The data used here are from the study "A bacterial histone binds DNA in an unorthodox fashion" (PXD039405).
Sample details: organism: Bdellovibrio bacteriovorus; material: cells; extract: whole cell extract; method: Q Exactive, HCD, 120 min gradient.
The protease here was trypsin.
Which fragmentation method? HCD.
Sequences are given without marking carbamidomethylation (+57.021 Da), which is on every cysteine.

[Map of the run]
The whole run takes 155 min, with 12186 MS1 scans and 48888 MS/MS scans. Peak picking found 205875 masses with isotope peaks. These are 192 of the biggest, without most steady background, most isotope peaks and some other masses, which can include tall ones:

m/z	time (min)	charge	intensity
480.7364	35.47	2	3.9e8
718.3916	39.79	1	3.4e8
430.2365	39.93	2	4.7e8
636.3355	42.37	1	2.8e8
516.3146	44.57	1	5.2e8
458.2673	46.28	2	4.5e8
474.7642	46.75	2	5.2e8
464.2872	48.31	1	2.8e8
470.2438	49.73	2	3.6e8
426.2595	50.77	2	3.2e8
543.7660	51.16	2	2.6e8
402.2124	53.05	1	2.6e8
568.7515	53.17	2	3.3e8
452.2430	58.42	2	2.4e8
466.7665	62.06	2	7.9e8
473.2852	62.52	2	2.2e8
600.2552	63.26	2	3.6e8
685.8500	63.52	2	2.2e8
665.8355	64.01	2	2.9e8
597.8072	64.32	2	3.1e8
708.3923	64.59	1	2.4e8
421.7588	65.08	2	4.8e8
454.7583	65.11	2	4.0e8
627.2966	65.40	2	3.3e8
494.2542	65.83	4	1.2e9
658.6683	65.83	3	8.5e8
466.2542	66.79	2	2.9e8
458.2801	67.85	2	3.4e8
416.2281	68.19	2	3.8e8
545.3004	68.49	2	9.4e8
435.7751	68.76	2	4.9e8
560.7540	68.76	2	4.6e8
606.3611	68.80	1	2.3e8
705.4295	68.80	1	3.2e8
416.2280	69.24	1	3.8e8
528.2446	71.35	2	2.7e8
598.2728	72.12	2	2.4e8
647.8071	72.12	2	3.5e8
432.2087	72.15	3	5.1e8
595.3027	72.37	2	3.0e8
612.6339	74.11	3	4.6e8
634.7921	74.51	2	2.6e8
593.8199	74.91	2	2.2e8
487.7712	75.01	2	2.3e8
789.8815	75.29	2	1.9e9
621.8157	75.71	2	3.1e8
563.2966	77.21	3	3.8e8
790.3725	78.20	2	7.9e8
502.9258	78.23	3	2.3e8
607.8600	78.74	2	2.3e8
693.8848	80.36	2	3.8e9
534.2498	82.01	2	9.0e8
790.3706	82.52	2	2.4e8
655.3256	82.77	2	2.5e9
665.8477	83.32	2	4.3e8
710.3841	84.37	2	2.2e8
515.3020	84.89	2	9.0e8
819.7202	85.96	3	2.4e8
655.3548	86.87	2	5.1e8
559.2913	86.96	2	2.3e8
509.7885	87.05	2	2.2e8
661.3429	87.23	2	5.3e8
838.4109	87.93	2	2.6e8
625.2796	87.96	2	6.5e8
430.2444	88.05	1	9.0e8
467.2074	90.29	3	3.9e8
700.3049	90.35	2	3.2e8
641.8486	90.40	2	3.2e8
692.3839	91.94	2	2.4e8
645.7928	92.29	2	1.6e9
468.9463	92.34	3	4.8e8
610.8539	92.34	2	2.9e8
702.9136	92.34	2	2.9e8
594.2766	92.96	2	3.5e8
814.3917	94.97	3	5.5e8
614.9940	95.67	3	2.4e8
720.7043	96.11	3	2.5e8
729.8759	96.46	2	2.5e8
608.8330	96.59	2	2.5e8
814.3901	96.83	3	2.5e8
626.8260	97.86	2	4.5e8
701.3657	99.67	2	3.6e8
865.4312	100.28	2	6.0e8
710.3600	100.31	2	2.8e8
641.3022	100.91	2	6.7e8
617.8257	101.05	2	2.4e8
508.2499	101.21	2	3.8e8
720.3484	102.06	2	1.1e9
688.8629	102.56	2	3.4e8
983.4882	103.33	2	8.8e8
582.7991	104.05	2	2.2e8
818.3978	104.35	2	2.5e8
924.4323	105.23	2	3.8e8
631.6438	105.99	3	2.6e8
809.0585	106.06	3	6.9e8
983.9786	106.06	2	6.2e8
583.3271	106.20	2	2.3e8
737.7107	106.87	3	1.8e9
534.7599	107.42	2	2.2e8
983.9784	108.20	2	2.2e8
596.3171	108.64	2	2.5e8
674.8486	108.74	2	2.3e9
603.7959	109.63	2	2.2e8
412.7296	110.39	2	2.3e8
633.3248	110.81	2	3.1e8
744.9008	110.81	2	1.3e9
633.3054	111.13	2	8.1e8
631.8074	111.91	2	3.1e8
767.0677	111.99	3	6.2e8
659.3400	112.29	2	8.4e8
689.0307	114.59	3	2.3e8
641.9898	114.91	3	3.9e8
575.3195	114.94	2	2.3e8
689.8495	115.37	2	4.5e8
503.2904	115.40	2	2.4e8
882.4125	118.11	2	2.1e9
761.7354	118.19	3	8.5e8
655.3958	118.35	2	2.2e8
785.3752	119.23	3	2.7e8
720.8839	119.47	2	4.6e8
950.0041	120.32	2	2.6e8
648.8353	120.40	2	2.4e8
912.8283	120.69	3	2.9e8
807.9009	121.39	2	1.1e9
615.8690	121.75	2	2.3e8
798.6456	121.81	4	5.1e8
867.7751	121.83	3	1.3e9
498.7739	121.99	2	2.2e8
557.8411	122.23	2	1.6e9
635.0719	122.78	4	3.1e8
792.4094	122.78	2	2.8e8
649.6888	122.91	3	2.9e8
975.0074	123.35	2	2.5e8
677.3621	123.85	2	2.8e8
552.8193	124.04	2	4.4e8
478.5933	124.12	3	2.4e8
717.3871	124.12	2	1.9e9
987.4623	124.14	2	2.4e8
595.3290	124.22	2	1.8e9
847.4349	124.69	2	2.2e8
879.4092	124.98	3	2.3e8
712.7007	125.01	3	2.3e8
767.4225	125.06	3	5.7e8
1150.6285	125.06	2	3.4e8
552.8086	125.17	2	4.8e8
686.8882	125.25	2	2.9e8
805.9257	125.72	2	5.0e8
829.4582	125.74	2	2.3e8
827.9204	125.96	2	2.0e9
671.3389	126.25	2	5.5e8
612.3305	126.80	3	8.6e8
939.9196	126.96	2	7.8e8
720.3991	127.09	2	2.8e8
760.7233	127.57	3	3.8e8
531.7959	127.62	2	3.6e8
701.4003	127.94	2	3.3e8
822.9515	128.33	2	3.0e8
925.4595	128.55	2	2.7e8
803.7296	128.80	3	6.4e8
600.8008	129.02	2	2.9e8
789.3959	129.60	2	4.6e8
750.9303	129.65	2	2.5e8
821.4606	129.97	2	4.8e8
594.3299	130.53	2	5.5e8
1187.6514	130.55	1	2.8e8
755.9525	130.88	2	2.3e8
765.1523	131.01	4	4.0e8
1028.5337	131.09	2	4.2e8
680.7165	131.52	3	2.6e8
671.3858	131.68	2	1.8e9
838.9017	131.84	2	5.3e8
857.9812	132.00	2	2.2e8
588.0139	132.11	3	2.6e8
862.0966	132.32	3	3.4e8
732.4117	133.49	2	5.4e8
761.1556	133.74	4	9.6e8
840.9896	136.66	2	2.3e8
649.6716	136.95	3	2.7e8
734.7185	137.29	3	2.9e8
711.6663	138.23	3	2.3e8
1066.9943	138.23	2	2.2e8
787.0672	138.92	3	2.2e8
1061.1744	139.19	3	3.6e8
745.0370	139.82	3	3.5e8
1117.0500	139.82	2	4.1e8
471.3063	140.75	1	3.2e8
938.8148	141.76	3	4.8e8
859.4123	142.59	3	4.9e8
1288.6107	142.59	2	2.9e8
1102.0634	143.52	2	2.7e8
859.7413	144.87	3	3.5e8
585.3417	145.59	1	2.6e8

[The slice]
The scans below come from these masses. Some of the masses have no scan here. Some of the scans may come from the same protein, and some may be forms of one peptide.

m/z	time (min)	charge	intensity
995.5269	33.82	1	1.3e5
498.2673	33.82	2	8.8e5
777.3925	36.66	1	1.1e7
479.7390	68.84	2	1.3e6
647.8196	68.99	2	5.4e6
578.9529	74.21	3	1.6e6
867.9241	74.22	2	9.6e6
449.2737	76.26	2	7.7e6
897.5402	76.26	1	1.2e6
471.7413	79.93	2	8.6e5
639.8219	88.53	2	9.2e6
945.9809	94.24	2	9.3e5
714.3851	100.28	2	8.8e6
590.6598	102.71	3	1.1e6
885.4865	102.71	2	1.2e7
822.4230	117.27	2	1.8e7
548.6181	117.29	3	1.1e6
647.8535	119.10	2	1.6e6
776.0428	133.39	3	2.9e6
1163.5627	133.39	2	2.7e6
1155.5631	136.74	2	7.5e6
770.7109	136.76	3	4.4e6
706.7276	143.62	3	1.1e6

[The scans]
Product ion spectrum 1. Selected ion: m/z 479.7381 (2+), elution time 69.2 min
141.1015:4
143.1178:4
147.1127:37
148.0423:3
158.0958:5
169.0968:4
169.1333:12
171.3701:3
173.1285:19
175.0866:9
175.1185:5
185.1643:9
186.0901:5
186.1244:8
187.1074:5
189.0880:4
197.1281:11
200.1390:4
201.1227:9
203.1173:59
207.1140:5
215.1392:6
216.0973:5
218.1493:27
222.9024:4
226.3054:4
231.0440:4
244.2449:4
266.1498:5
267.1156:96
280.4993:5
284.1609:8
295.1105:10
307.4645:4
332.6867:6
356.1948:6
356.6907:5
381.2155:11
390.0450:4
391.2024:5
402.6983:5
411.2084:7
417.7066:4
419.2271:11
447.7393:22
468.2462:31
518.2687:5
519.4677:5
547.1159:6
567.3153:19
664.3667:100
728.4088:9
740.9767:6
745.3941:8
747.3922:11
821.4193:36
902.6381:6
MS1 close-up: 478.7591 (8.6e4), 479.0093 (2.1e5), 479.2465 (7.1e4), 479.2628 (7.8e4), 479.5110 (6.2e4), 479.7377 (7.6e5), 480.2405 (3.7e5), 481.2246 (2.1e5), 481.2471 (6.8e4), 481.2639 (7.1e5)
Marked peaks:
147.1127	y_1
218.1493	y_2
381.2155	y_3
468.2462	y_4
567.3153	y_5
284.1609	y_5(2+)
664.3667	y_6
332.6867	y_6(2+)
295.1105	b_2
200.1390	y_2-H2O
201.1227	y_2-NH3
267.1156	a_2
447.7393	p-CH4SO(2+)
169.0968	VS-H2O internal
169.1333	PV-CO internal
187.1074	VS internal
197.1281	PV internal
Rank 1: M[Oxidation]FPVSYAK
Probability correct: 99%
Alternatives: -
Source protein: Fimbrial assembly protein (pilQ, Q6MPI6)

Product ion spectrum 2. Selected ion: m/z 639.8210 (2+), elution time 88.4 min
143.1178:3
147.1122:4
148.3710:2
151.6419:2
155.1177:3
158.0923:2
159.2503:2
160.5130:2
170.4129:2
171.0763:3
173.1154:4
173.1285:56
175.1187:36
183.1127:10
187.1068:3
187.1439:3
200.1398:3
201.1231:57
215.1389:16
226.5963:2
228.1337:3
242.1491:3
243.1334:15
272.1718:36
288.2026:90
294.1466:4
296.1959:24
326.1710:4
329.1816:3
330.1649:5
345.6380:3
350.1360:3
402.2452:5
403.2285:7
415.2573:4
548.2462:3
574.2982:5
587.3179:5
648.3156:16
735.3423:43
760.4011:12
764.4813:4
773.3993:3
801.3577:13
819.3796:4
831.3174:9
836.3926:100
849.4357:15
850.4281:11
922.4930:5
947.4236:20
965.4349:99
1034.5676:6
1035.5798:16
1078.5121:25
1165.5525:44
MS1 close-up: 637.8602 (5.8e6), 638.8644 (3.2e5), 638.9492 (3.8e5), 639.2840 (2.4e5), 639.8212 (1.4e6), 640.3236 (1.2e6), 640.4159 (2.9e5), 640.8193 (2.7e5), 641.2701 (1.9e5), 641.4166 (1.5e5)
Marked peaks:
175.1187	y_1
288.2026	y_2
403.2285	y_3
648.3156	y_5
735.3423	y_6
836.3926	y_7
965.4349	y_8
1078.5121	y_9
1165.5525	y_10
201.1231	b_2
158.0923	y_1-NH3
947.4236	y_8-H2O
183.1127	b_2-H2O
296.1959	b_3-H2O
173.1285	a_2
215.1389	IE-CO internal
243.1334	IE internal
330.1649	SIE internal
Rank 1: ISIETSNMDIR
Probability correct: 99%
Alternatives: -
Source protein: Fimbrial assembly protein (pilQ, Q6MPI6)

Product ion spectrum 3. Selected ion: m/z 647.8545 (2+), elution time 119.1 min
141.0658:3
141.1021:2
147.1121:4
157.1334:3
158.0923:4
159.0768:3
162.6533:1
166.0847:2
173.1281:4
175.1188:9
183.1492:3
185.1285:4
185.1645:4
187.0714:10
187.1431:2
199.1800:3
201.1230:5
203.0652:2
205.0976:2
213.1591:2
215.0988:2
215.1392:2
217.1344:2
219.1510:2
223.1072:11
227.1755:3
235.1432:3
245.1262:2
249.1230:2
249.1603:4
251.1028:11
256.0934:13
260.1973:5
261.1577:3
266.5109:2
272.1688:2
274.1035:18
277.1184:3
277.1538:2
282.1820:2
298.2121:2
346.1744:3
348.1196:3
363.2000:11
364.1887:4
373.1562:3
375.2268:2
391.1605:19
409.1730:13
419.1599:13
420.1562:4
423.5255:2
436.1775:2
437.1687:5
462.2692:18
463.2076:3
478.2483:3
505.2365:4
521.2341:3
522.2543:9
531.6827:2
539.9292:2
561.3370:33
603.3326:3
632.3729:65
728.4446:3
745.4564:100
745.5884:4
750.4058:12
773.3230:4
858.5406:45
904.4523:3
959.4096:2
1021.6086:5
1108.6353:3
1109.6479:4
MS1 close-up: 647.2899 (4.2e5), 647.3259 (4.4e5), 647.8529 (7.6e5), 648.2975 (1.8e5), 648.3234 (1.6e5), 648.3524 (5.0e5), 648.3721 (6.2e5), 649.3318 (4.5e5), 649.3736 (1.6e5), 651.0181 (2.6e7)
Marked peaks:
175.1188	y_1
363.2000	y_3
462.2692	y_4
561.3370	y_5
632.3729	y_6
745.4564	y_7
858.5406	y_8
1021.6086	y_9
1108.6353	y_10
187.0714	b_2
274.1035	b_3
437.1687	b_4
158.0923	y_1-NH3
245.1262	y_2-NH3
346.1744	y_3-NH3
603.3326	y_11-H2O(2+)
256.0934	b_3-H2O
419.1599	b_4-H2O
159.0768	a_2
409.1730	a_4
157.1334	LA-CO internal
173.1281	VT-CO internal
185.1285	LA internal
199.1800	IL-CO internal
201.1230	VT internal
203.0652	DS internal
223.1072	SY-CO internal
227.1755	IL internal
249.1603	YI-CO internal
251.1028	SY internal
277.1538	YI internal
298.2121	ILA internal
364.1887	SYI internal
1109.6479	y_10 13C
Rank 1: ADSYILAVVTSR
Probability correct: 99%
Alternatives: -
Source protein: Uncharacterized protein (Bd2876, Q6MJA5)

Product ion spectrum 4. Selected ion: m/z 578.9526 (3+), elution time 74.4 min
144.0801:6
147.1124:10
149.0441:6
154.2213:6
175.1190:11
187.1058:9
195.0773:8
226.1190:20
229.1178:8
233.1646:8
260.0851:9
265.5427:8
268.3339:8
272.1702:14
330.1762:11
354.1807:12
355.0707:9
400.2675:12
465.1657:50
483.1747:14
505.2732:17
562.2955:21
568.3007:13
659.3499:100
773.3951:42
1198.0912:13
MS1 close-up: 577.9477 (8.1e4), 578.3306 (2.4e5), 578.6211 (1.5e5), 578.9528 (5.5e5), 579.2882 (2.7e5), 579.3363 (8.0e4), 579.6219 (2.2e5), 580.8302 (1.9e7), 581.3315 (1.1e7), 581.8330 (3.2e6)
Marked peaks:
175.1190	y_1
505.2732	y_5
562.2955	y_6
659.3499	y_7
330.1762	y_7(2+)
773.3951	y_8
226.1190	b_3-H2O
354.1807	b_5-H2O
229.1178	ID internal
Rank 1: GSVGAIDAYQNPGSATAR
Probability correct: 90%
Alternatives: -
Source protein: Fimbrial assembly protein (pilQ, Q6MPI6)

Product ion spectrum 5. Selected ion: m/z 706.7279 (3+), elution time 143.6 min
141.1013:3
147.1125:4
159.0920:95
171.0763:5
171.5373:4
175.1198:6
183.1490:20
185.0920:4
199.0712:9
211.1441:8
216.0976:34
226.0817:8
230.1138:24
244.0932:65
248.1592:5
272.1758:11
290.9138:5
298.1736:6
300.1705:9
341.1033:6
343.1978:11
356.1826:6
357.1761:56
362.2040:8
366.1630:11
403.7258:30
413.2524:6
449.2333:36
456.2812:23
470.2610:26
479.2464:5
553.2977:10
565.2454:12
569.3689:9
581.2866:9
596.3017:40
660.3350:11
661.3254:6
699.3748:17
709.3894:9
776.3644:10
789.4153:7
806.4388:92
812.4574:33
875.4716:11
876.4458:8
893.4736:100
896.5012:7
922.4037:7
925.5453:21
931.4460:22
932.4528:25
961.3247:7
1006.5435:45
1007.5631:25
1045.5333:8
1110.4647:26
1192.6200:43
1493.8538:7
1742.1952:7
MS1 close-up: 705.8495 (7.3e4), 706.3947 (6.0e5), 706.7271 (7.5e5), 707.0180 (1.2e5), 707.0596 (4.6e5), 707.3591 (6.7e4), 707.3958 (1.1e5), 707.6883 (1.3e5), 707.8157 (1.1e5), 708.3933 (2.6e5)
Marked peaks:
147.1125	y_1
248.1592	y_2
362.2040	y_3
449.2333	y_4
596.3017	y_5
709.3894	y_6
806.4388	y_7
403.7258	y_7(2+)
893.4736	y_8
1006.5435	y_9
1192.6200	y_10
244.0932	b_2
357.1761	b_3
470.2610	b_4
699.3748	b_6
812.4574	b_7
925.5453	b_8
789.4153	y_7-NH3
875.4716	y_8-H2O
876.4458	y_8-NH3
226.0817	b_2-H2O
553.2977	b_5-H2O
216.0976	a_2
183.1490	PL-CO internal
185.0920	SP internal
211.1441	PL internal
230.1138	TQ internal
272.1758	LW-CO internal
298.1736	LSP internal
300.1705	LW internal
343.1978	ITQ internal
413.2524	ILW internal
456.2812	IITQ internal
660.3350	PLFSNT internal
159.0920	immonium W
Rank 1: NEIITQILWLSPLFSNTK at M+1
Probability correct: 99%
Alternatives: -
Source protein: Uncharacterized protein (Bd2876, Q6MJA5)

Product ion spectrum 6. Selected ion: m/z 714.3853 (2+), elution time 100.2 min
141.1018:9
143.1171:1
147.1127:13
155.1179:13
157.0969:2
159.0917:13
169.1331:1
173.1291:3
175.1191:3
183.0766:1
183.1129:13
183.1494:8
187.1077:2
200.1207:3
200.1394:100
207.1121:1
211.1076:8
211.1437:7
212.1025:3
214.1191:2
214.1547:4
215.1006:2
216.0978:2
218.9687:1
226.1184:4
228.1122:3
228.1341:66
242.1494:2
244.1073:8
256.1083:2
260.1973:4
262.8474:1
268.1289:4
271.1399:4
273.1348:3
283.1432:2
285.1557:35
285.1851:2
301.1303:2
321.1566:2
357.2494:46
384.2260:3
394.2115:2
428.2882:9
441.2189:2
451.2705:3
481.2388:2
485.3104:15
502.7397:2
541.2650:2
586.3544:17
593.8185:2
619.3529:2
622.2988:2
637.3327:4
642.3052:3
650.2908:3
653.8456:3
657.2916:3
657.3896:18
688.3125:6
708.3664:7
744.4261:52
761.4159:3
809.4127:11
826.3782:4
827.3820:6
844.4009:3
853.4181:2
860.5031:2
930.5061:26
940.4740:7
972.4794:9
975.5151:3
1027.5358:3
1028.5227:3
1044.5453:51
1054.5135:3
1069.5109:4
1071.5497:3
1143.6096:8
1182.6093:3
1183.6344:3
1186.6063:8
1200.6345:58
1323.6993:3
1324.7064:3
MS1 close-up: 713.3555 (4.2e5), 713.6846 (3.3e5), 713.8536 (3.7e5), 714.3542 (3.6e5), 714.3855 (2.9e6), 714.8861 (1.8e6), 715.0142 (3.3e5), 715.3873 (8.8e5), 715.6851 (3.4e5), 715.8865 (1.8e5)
Marked peaks:
147.1127	y_1
260.1973	y_2
357.2494	y_3
428.2882	y_4
485.3104	y_5
586.3544	y_6
657.3896	y_7
744.4261	y_8
930.5061	y_9
1044.5453	y_10
1143.6096	y_11
1200.6345	y_12
228.1341	b_2
285.1557	b_3
384.2260	b_4
211.1076	b_2-NH3
268.1289	b_3-NH3
481.2388	b_5-NH3
200.1394	a_2
157.0969	GV internal
183.1494	PI-CO internal
211.1437	PI internal
214.1191	VN internal
226.1184	GAP internal
271.1399	GVN internal
273.1348	NW-CO internal
301.1303	NW internal
159.0917	immonium W
Rank 1: NIGVNWSATGAPIK
Probability correct: 99%
Alternatives: -
Source protein: Fimbrial assembly protein (pilQ, Q6MPI6)

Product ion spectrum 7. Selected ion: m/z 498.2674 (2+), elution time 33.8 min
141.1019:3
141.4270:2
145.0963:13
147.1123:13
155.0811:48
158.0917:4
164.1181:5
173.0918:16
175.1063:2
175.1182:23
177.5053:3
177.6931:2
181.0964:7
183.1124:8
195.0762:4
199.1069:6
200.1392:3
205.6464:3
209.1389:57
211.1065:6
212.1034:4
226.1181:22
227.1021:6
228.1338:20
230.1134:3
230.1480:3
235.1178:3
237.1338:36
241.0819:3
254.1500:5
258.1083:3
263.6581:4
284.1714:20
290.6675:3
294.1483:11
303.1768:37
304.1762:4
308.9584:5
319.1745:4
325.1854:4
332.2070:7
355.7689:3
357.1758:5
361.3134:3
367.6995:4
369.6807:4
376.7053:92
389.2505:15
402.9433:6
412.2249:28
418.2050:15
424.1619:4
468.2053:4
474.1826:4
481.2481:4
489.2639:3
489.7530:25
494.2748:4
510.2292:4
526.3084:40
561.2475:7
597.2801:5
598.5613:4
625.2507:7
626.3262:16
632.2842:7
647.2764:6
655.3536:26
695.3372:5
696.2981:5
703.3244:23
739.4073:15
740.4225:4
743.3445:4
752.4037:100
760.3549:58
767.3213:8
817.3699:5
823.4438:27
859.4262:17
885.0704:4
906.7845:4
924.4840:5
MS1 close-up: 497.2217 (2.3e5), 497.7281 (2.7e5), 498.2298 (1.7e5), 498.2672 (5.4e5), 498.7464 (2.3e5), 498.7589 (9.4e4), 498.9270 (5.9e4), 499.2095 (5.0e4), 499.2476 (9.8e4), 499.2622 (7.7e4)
Marked peaks:
175.1182	y_1
389.2505	y_3
526.3084	y_4
263.6581	y_4(2+)
655.3536	y_5
752.4037	y_6
376.7053	y_6(2+)
823.4438	y_7
412.2249	y_7(2+)
924.4840	y_8
173.0918	b_2
158.0917	y_1-NH3
319.1745	y_5-H2O(2+)
367.6995	y_6-H2O(2+)
155.0811	b_2-H2O
226.1181	b_3-H2O
145.0963	a_2
489.2639	p-H2O(2+)
489.7530	p-NH3(2+)
199.1069	PE-CO internal
227.1021	PE internal
Rank 1: ATAPEHTIR
Probability correct: 99%
Alternatives: -
Source protein: Uncharacterized protein (Bd2876, Q6MJA5)

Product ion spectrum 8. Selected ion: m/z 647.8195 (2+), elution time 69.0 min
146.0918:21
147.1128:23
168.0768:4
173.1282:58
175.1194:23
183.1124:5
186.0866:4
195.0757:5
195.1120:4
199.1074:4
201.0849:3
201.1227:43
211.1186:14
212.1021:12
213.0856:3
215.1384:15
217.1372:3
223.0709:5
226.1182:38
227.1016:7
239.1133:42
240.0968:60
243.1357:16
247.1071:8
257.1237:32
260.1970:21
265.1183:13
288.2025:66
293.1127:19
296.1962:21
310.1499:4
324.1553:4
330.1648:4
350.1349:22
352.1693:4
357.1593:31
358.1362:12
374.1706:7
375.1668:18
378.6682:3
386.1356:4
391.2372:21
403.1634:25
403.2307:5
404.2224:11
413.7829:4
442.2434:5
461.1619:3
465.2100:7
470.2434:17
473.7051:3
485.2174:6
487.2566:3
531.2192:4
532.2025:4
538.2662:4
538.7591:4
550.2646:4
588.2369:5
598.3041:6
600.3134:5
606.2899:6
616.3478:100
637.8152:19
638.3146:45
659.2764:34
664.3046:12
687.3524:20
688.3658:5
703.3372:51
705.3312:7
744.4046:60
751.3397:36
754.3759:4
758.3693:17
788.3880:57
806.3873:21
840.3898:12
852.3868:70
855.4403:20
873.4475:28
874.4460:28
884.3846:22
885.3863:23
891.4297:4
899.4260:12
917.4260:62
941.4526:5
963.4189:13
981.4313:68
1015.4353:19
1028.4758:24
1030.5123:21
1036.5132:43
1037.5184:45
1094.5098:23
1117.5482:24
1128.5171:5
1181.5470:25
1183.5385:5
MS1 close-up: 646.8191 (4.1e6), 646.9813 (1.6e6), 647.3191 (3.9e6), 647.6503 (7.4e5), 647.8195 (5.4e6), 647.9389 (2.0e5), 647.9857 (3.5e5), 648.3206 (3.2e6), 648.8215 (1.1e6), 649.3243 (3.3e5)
Compared with scan 2, this peptide measures about 16.00 Da heavier. The peaks in common include that scan's b_2, y_1, y_2 and y_3. Shifted by that mass: that scan's y_5 to 664.3046, y_6 to 751.3397, y_7 to 852.3868, y_8 to 981.4313, y_9 to 1094.5098.
Marked peaks:
175.1194	y_1
288.2025	y_2
403.2307	y_3
550.2646	y_4
664.3046	y_5
751.3397	y_6
852.3868	y_7
981.4313	y_8
1094.5098	y_9
1181.5470	y_10
201.1227	b_2
600.3134	y_5-CH4SO
788.3880	y_7-CH4SO
917.4260	y_8-CH4SO
963.4189	y_8-H2O
1030.5123	y_9-CH4SO
538.7591	y_9-H2O(2+)
1117.5482	y_10-CH4SO
183.1124	b_2-H2O
296.1962	b_3-H2O
173.1282	a_2
330.1648	SIE internal
Rank 1: ISIETSNM[Oxidation]DIR
Probability correct: 99%
Alternatives: -
Source protein: Fimbrial assembly protein (pilQ, Q6MPI6)
Further peaks fit a co-eluting peptide: QGAAPPEFISTHPSDQTR, charge 3, m/z 646.98; its peaks: b_2 186.0866, b_3 257.1237, y_3 404.2224, y_6 703.3372, y_7 840.3898, y_9 1028.4758

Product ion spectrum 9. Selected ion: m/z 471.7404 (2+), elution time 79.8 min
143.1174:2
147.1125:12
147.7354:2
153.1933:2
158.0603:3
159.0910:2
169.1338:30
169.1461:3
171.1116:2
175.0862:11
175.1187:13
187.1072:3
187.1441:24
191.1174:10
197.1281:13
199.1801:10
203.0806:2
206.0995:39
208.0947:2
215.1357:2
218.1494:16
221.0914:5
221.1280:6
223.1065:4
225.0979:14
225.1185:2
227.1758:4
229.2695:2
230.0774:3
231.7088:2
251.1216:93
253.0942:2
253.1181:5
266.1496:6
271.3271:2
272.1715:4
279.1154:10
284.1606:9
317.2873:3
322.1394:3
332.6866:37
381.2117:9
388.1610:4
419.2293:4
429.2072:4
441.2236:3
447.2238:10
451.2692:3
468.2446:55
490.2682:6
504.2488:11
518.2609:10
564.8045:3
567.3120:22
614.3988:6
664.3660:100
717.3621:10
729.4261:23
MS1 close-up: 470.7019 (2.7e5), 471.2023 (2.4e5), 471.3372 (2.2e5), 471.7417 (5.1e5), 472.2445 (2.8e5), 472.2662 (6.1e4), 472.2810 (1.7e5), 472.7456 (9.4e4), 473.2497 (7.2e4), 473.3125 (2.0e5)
Against scan 1, the neutral mass is about 16.00 Da lighter. Recurring here: scan 1's y_1, y_2, y_3, y_4, y_5, y_5(2+), y_6 and y_6(2+). Moved by the same mass: that scan's b_2 to 279.1154.
Marked peaks:
147.1125	y_1
218.1494	y_2
381.2117	y_3
468.2446	y_4
567.3120	y_5
284.1606	y_5(2+)
664.3660	y_6
332.6866	y_6(2+)
279.1154	b_2
251.1216	a_2
169.1338	PV-CO internal
187.1072	VS internal
197.1281	PV internal
322.1394	SYA internal
447.2238	PVSY internal
518.2609	PVSYA internal
Rank 1: MFPVSYAK
Probability correct: 99%
Alternatives: -
Source protein: Fimbrial assembly protein (pilQ, Q6MPI6)

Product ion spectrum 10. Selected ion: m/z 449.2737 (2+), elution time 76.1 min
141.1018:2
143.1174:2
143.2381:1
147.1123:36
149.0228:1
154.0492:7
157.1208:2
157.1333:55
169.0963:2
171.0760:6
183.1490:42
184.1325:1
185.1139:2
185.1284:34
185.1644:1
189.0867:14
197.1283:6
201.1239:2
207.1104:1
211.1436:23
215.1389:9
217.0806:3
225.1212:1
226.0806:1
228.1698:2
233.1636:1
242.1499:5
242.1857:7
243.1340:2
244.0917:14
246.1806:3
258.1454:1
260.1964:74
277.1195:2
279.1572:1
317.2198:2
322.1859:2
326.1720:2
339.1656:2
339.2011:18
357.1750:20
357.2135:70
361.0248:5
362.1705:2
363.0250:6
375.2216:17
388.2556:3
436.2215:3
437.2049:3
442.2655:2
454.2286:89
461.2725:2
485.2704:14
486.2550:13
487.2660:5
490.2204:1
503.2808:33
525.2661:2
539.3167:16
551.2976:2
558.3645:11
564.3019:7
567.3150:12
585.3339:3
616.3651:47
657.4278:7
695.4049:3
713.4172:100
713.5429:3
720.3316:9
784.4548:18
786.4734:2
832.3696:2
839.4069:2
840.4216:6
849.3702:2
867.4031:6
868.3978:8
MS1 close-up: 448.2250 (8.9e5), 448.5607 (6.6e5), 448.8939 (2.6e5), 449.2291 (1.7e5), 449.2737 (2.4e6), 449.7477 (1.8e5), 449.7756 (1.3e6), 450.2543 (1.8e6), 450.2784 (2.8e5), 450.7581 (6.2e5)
Marked peaks:
147.1123	y_1
260.1964	y_2
375.2216	y_3
503.2808	y_4
616.3651	y_5
713.4172	y_6
357.2135	y_6(2+)
784.4548	y_7
185.1284	b_2
242.1857	y_2-H2O
485.2704	y_4-H2O
486.2550	y_4-NH3
695.4049	y_6-H2O
157.1333	a_2
141.1018	AP-CO internal
169.0963	AP internal
183.1490	PL-CO internal
211.1436	PL internal
242.1499	LQ internal
244.0917	QD internal
339.2011	PLQ internal
357.1750	LQD internal
454.2286	PLQD internal
567.3150	PLQDL internal
Rank 1: IAPLQDLK
Probability correct: 99%
Alternatives: -
Source protein: Fimbrial assembly protein (pilQ, Q6MPI6)

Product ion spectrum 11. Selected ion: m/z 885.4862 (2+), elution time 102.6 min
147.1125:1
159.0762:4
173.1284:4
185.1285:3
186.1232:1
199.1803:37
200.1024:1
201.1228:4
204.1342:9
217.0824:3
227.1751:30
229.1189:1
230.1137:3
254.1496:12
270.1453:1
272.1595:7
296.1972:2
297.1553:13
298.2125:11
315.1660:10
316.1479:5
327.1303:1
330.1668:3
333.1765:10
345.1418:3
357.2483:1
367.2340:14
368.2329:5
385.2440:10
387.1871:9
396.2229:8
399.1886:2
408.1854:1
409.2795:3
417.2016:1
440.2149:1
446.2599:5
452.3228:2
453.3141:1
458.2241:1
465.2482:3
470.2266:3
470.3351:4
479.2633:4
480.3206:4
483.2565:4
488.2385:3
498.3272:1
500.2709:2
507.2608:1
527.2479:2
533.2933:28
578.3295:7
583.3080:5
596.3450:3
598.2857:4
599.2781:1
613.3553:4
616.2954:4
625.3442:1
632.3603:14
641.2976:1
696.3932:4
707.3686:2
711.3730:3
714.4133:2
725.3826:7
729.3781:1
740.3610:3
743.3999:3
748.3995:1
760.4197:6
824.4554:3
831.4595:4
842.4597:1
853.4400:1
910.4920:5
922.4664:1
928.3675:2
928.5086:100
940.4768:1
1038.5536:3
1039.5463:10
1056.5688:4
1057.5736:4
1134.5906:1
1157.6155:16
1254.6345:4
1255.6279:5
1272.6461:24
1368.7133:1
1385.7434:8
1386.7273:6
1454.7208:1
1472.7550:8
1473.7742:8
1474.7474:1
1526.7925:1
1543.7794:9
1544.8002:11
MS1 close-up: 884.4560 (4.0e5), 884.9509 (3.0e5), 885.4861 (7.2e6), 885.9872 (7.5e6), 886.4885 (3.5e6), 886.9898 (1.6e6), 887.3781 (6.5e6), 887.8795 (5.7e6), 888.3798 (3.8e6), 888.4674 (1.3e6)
Marked peaks:
147.1125	y_1
204.1342	y_2
333.1765	y_3
446.2599	y_4
533.2933	y_5
632.3603	y_6
760.4197	y_7
831.4595	y_8
928.5086	y_9
1056.5688	y_10
1157.6155	y_11
1272.6461	y_12
1472.7550	y_14
227.1751	b_2
298.2125	b_3
385.2440	b_4
498.3272	b_5
613.3553	b_6
842.4597	b_8
186.1232	y_2-H2O
315.1660	y_3-H2O
316.1479	y_3-NH3
743.3999	y_7-NH3
910.4920	y_9-H2O
1038.5536	y_10-H2O
1039.5463	y_10-NH3
1254.6345	y_12-H2O
367.2340	b_4-H2O
480.3206	b_5-H2O
696.3932	b_7-H2O
824.4554	b_8-H2O
199.1803	a_2
357.2483	a_4
470.3351	a_5
159.0762	AS internal
173.1284	SL-CO internal
185.1285	IA internal
200.1024	AQ internal
201.1228	SL internal
217.0824	DT internal
229.1189	LD internal
230.1137	TQ internal
254.1496	IAS-H2O internal
272.1595	IAS internal
297.1553	QPA internal
327.1303	DTQ-H2O internal
330.1668	LDT internal
345.1418	DTQ internal
387.1871	ASLD internal
396.2229	PAQV internal
458.2241	LDTQ internal
483.2565	PAQVS internal
1057.5736	y_10 13C
1255.6279	y_12-H2O 13C
Rank 1: LIASLDTQPAQVSIEGK
Probability correct: 99%
Alternatives: -
Source protein: Fimbrial assembly protein (pilQ, Q6MPI6)

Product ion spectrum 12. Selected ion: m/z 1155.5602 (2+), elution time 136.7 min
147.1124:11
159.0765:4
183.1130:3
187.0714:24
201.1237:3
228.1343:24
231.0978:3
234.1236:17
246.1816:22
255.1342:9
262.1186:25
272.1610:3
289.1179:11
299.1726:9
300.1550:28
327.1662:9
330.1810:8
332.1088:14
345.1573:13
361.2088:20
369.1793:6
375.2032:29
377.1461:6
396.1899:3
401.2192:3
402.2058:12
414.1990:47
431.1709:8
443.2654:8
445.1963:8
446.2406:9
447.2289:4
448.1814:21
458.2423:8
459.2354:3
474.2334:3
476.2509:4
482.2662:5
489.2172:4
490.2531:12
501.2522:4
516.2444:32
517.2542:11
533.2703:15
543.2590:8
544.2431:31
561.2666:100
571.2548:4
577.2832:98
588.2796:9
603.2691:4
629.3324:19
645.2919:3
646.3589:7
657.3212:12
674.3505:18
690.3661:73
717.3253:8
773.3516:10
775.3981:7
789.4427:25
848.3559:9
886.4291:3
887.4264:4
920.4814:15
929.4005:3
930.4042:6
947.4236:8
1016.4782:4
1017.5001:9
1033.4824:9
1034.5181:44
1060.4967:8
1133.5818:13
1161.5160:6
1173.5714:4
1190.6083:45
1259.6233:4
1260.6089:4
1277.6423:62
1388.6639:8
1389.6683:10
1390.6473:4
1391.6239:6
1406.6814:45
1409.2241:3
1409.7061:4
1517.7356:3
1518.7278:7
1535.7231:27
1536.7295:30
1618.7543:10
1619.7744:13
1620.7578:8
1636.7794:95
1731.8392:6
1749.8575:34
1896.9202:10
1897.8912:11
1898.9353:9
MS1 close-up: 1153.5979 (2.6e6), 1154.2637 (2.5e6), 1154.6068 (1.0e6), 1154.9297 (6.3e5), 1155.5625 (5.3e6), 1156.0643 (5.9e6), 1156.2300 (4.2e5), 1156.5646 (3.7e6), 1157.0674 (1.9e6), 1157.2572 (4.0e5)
Marked peaks:
147.1124	y_1
246.1816	y_2
361.2088	y_3
490.2531	y_4
577.2832	y_5
690.3661	y_6
789.4427	y_7
920.4814	y_8
1034.5181	y_9
1133.5818	y_10
1190.6083	y_11
1277.6423	y_12
1406.6814	y_13
1535.7231	y_14
1636.7794	y_15
1749.8575	y_16
1896.9202	y_17
187.0714	b_2
300.1550	b_3
414.1990	b_4
561.2666	b_5
674.3505	b_6
775.3981	b_7
1033.4824	b_9
1390.6473	b_13
1620.7578	b_15
1017.5001	y_9-NH3
1173.5714	y_11-NH3
1259.6233	y_12-H2O
1260.6089	y_12-NH3
1388.6639	y_13-H2O
1389.6683	y_13-NH3
1618.7543	y_15-H2O
1731.8392	y_16-H2O
396.1899	b_4-H2O
543.2590	b_5-H2O
544.2431	b_5-NH3
657.3212	b_6-NH3
886.4291	b_8-H2O
159.0765	a_2
272.1610	a_3
533.2703	a_5
646.3589	a_6
183.1130	IS-H2O internal
201.1237	IS internal
228.1343	LN internal
231.0978	TE internal
234.1236	NF-CO internal
262.1186	NF internal
299.1726	ALN internal
332.1088	SED internal
345.1573	VNM internal
375.2032	LNF internal
445.1963	ISED internal
446.2406	ALNF internal
458.2423	NMVI internal
476.2509	NFIT internal
1536.7295	y_14 13C
Rank 1: DALNFITEESGVNMVISEDVK
Probability correct: 85%
Alternatives: DALNFITEESGVNMVLSEDVK (confidence 10%)
The sequence fits with Ile and with Leu.
Source protein: Fimbrial assembly protein (pilQ, Q6MPI6)

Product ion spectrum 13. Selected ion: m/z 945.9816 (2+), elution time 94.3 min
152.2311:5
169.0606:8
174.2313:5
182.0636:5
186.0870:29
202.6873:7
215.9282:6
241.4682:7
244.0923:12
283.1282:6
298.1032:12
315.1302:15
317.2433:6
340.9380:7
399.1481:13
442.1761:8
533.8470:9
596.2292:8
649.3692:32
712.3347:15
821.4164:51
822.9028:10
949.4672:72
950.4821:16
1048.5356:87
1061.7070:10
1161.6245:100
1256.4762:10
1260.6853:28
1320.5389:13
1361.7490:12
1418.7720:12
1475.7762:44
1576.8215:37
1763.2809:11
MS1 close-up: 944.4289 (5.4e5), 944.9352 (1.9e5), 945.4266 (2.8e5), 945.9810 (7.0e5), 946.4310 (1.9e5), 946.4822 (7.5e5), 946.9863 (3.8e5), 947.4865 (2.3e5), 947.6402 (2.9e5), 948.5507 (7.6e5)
Marked peaks:
283.1282	y_2
649.3692	y_5
821.4164	y_7
949.4672	y_8
1048.5356	y_9
1161.6245	y_10
1260.6853	y_11
1361.7490	y_12
1418.7720	y_13
1475.7762	y_14
1576.8215	y_15
186.0870	b_2
315.1302	b_3
169.0606	b_2-NH3
298.1032	b_3-NH3
399.1481	b_4-NH3
712.3347	b_8-H2O
244.0923	NE internal
Rank 1: ANETGGTVIVQGDRPLTY
Probability correct: 99%
Alternatives: -
Source protein: Fimbrial assembly protein (pilQ, Q6MPI6)

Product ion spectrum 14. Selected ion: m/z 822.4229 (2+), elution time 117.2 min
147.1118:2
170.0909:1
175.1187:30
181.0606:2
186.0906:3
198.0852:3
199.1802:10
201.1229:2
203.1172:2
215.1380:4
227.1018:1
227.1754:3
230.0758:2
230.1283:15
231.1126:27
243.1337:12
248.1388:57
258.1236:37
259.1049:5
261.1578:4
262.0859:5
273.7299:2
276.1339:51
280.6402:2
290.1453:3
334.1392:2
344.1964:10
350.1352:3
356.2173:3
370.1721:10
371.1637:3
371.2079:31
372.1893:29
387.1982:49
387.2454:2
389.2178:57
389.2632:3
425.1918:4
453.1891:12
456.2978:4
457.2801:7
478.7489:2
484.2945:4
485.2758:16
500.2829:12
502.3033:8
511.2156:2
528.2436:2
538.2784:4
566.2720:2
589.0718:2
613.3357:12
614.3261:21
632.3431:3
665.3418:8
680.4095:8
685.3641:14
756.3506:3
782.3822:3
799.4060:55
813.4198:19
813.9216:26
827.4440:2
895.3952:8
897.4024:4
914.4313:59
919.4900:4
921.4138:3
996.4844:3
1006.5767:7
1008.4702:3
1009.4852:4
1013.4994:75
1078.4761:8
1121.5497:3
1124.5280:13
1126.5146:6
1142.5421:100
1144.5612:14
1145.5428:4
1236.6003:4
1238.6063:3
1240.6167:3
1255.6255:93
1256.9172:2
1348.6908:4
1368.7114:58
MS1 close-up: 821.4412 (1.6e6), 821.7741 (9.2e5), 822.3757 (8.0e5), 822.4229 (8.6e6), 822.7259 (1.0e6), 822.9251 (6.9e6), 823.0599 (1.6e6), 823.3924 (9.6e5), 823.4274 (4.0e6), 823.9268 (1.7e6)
Marked peaks:
175.1187	y_1
290.1453	y_2
387.1982	y_3
500.2829	y_4
614.3261	y_5
685.3641	y_6
799.4060	y_7
914.4313	y_8
1013.4994	y_9
1142.5421	y_10
1255.6255	y_11
1368.7114	y_12
276.1339	b_2
389.2178	b_3
502.3033	b_4
1144.5612	b_10
370.1721	y_3-NH3
782.3822	y_7-NH3
897.4024	y_8-NH3
1124.5280	y_10-H2O
1238.6063	y_11-NH3
258.1236	b_2-H2O
259.1049	b_2-NH3
371.2079	b_3-H2O
372.1893	b_3-NH3
484.2945	b_4-H2O
485.2758	b_4-NH3
613.3357	b_5-H2O
1240.6167	b_11-NH3
248.1388	a_2
813.4198	p-H2O(2+)
199.1802	II-CO internal
215.1380	IE-CO internal
227.1754	II internal
230.0758	DN internal
243.1337	IE internal
261.1578	FI internal
356.2173	IIE internal
813.9216	p-H2O(2+) 13C
Rank 1: QFIIEVDNANLPDR
Probability correct: 99%
Alternatives: -
Source protein: Fimbrial assembly protein (pilQ, Q6MPI6)

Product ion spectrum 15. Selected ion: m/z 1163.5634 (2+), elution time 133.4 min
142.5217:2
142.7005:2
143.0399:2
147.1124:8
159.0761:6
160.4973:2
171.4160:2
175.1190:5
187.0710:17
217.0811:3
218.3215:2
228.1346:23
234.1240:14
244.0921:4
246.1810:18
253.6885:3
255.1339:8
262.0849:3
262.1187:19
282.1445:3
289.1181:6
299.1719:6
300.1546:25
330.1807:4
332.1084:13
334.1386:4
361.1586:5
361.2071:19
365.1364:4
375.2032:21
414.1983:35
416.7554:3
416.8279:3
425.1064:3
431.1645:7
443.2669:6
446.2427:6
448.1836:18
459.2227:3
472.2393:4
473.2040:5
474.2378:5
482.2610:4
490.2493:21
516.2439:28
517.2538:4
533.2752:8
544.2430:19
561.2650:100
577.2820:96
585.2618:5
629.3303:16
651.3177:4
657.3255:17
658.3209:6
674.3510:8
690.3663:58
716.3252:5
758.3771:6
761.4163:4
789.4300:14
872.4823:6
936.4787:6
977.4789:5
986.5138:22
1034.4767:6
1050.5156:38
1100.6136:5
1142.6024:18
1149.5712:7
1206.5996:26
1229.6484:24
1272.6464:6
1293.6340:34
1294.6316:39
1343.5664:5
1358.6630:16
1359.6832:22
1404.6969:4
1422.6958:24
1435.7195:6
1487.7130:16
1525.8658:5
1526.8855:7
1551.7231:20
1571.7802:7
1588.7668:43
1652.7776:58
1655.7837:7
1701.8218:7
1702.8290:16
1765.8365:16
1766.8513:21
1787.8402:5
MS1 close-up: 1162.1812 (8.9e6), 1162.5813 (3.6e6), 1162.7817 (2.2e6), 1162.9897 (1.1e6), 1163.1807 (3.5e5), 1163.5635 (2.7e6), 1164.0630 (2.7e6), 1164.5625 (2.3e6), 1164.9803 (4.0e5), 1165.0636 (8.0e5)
Against scan 12, the neutral mass is about 16.01 Da heavier. The peaks in common include scan 12's b_6, y_1, y_2, y_3, y_4, y_5, y_6 and y_7. Shifted by that mass: scan 12's y_8 to 936.4787, y_9 to 1050.5156, y_10 to 1149.5712, y_11 to 1206.5996, y_12 to 1293.6340.
Marked peaks:
147.1124	y_1
246.1810	y_2
361.2071	y_3
490.2493	y_4
577.2820	y_5
690.3663	y_6
789.4300	y_7
936.4787	y_8
1050.5156	y_9
1149.5712	y_10
1206.5996	y_11
1293.6340	y_12
1551.7231	y_14
1652.7776	y_15
1765.8365	y_16
187.0710	b_2
300.1546	b_3
414.1983	b_4
561.2650	b_5
674.3510	b_6
472.2393	y_4-H2O
986.5138	y_9-CH4SO
1142.6024	y_11-CH4SO
1487.7130	y_14-CH4SO
1588.7668	y_15-CH4SO
282.1445	b_3-H2O
544.2430	b_5-NH3
657.3255	b_6-NH3
758.3771	b_7-NH3
159.0761	a_2
533.2752	a_5
217.0811	ES internal
228.1346	LN internal
234.1240	NF-CO internal
262.0849	NM[Oxidation] internal
262.1187	NF internal
299.1719	ALN internal
332.1084	SED internal
375.2032	LNF internal
446.2427	ALNF internal
474.2378	NM[Oxidation]VI internal
1294.6316	y_12 13C
1766.8513	y_16 13C
Rank 1: DALNFITEESGVNM[Oxidation]VISEDVK
Probability correct: 85%
Alternatives: DALNFITEESGVNM[Oxidation]VLSEDVK (confidence 10%)
The sequence fits with Ile and with Leu.
Source protein: Fimbrial assembly protein (pilQ, Q6MPI6)

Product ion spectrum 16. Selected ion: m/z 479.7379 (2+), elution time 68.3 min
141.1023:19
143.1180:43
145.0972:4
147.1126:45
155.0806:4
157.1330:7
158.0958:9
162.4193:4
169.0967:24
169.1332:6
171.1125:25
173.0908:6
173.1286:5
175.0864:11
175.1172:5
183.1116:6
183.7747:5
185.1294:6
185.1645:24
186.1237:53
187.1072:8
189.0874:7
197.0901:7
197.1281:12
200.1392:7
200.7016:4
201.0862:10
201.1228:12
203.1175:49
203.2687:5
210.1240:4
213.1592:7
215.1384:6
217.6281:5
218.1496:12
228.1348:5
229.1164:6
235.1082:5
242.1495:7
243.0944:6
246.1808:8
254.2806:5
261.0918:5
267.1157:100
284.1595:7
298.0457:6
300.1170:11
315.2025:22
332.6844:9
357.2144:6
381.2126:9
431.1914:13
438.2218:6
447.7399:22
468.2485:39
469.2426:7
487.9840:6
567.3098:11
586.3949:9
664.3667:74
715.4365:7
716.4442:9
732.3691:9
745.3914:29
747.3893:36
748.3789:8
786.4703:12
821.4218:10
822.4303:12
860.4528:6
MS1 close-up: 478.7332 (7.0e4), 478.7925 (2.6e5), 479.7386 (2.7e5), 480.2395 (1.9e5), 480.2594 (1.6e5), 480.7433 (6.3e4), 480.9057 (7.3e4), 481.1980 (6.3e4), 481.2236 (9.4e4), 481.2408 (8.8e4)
Same precursor as scan 1. Recurring here: that scan's y_1, y_2, y_3, y_4, y_5, y_5(2+), y_6 and y_6(2+).
Marked peaks:
147.1126	y_1
218.1496	y_2
381.2126	y_3
468.2485	y_4
567.3098	y_5
284.1595	y_5(2+)
664.3667	y_6
332.6844	y_6(2+)
200.1392	y_2-H2O
201.1228	y_2-NH3
267.1157	a_2
447.7399	p-CH4SO(2+)
Rank 1: M[Oxidation]FPVSYAK
Probability correct: 99%
Alternatives: -
Source protein: Fimbrial assembly protein (pilQ, Q6MPI6)
Further peaks fit a co-eluting peptide: AVAEIVQVK, charge 2, m/z 478.79; its peaks: b_2 171.1125, b_3 242.1495, y_2 246.1808, y_5 586.3949, y_6 715.4365, y_7 786.4703

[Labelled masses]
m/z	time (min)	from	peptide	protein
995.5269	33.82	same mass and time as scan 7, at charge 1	ATAPEHTIR	Uncharacterized protein (Q6MJA5)
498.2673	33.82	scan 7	ATAPEHTIR	Uncharacterized protein (Q6MJA5)
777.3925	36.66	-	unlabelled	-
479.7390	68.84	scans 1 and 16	M[Oxidation]FPVSYAK	pilQ
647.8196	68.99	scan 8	ISIETSNM[Oxidation]DIR	pilQ
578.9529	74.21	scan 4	GSVGAIDAYQNPGSATAR	pilQ
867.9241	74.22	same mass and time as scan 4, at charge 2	GSVGAIDAYQNPGSATAR	pilQ
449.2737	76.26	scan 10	IAPLQDLK	pilQ
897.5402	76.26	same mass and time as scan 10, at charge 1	IAPLQDLK	pilQ
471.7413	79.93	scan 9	MFPVSYAK	pilQ
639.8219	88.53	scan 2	ISIETSNMDIR	pilQ
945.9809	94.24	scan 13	ANETGGTVIVQGDRPLTY	pilQ
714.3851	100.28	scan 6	NIGVNWSATGAPIK	pilQ
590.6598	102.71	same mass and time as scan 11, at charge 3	LIASLDTQPAQVSIEGK	pilQ
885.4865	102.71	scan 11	LIASLDTQPAQVSIEGK	pilQ
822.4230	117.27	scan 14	QFIIEVDNANLPDR	pilQ
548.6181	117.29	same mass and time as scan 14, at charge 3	QFIIEVDNANLPDR	pilQ
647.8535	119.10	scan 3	ADSYILAVVTSR	Uncharacterized protein (Q6MJA5)
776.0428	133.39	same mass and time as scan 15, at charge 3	DALNFITEESGVNM[Oxidation]VISEDVK	pilQ
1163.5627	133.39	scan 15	DALNFITEESGVNM[Oxidation]VISEDVK	pilQ
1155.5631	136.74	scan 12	DALNFITEESGVNMVISEDVK	pilQ
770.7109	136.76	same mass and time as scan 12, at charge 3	DALNFITEESGVNMVISEDVK	pilQ
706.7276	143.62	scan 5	NEIITQILWLSPLFSNTK at M+1	Uncharacterized protein (Q6MJA5)

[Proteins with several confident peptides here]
- Scans 1, 2, 4, 6, 8, 9, 10, 11, 12, 13, 14, 15 and 16: 9 peptides of Fimbrial assembly protein (pilQ, Q6MPI6). These scans cover residues 177-194, 204-217, 229-246, 315-346, 382-389, 412-419, 461-477 and 488-501 of its 726 residues.
- Scans 3, 5 and 7: 3 peptides of Uncharacterized protein (Bd2876, Q6MJA5). These scans cover residues 176-184 and 192-221 of its 223 residues.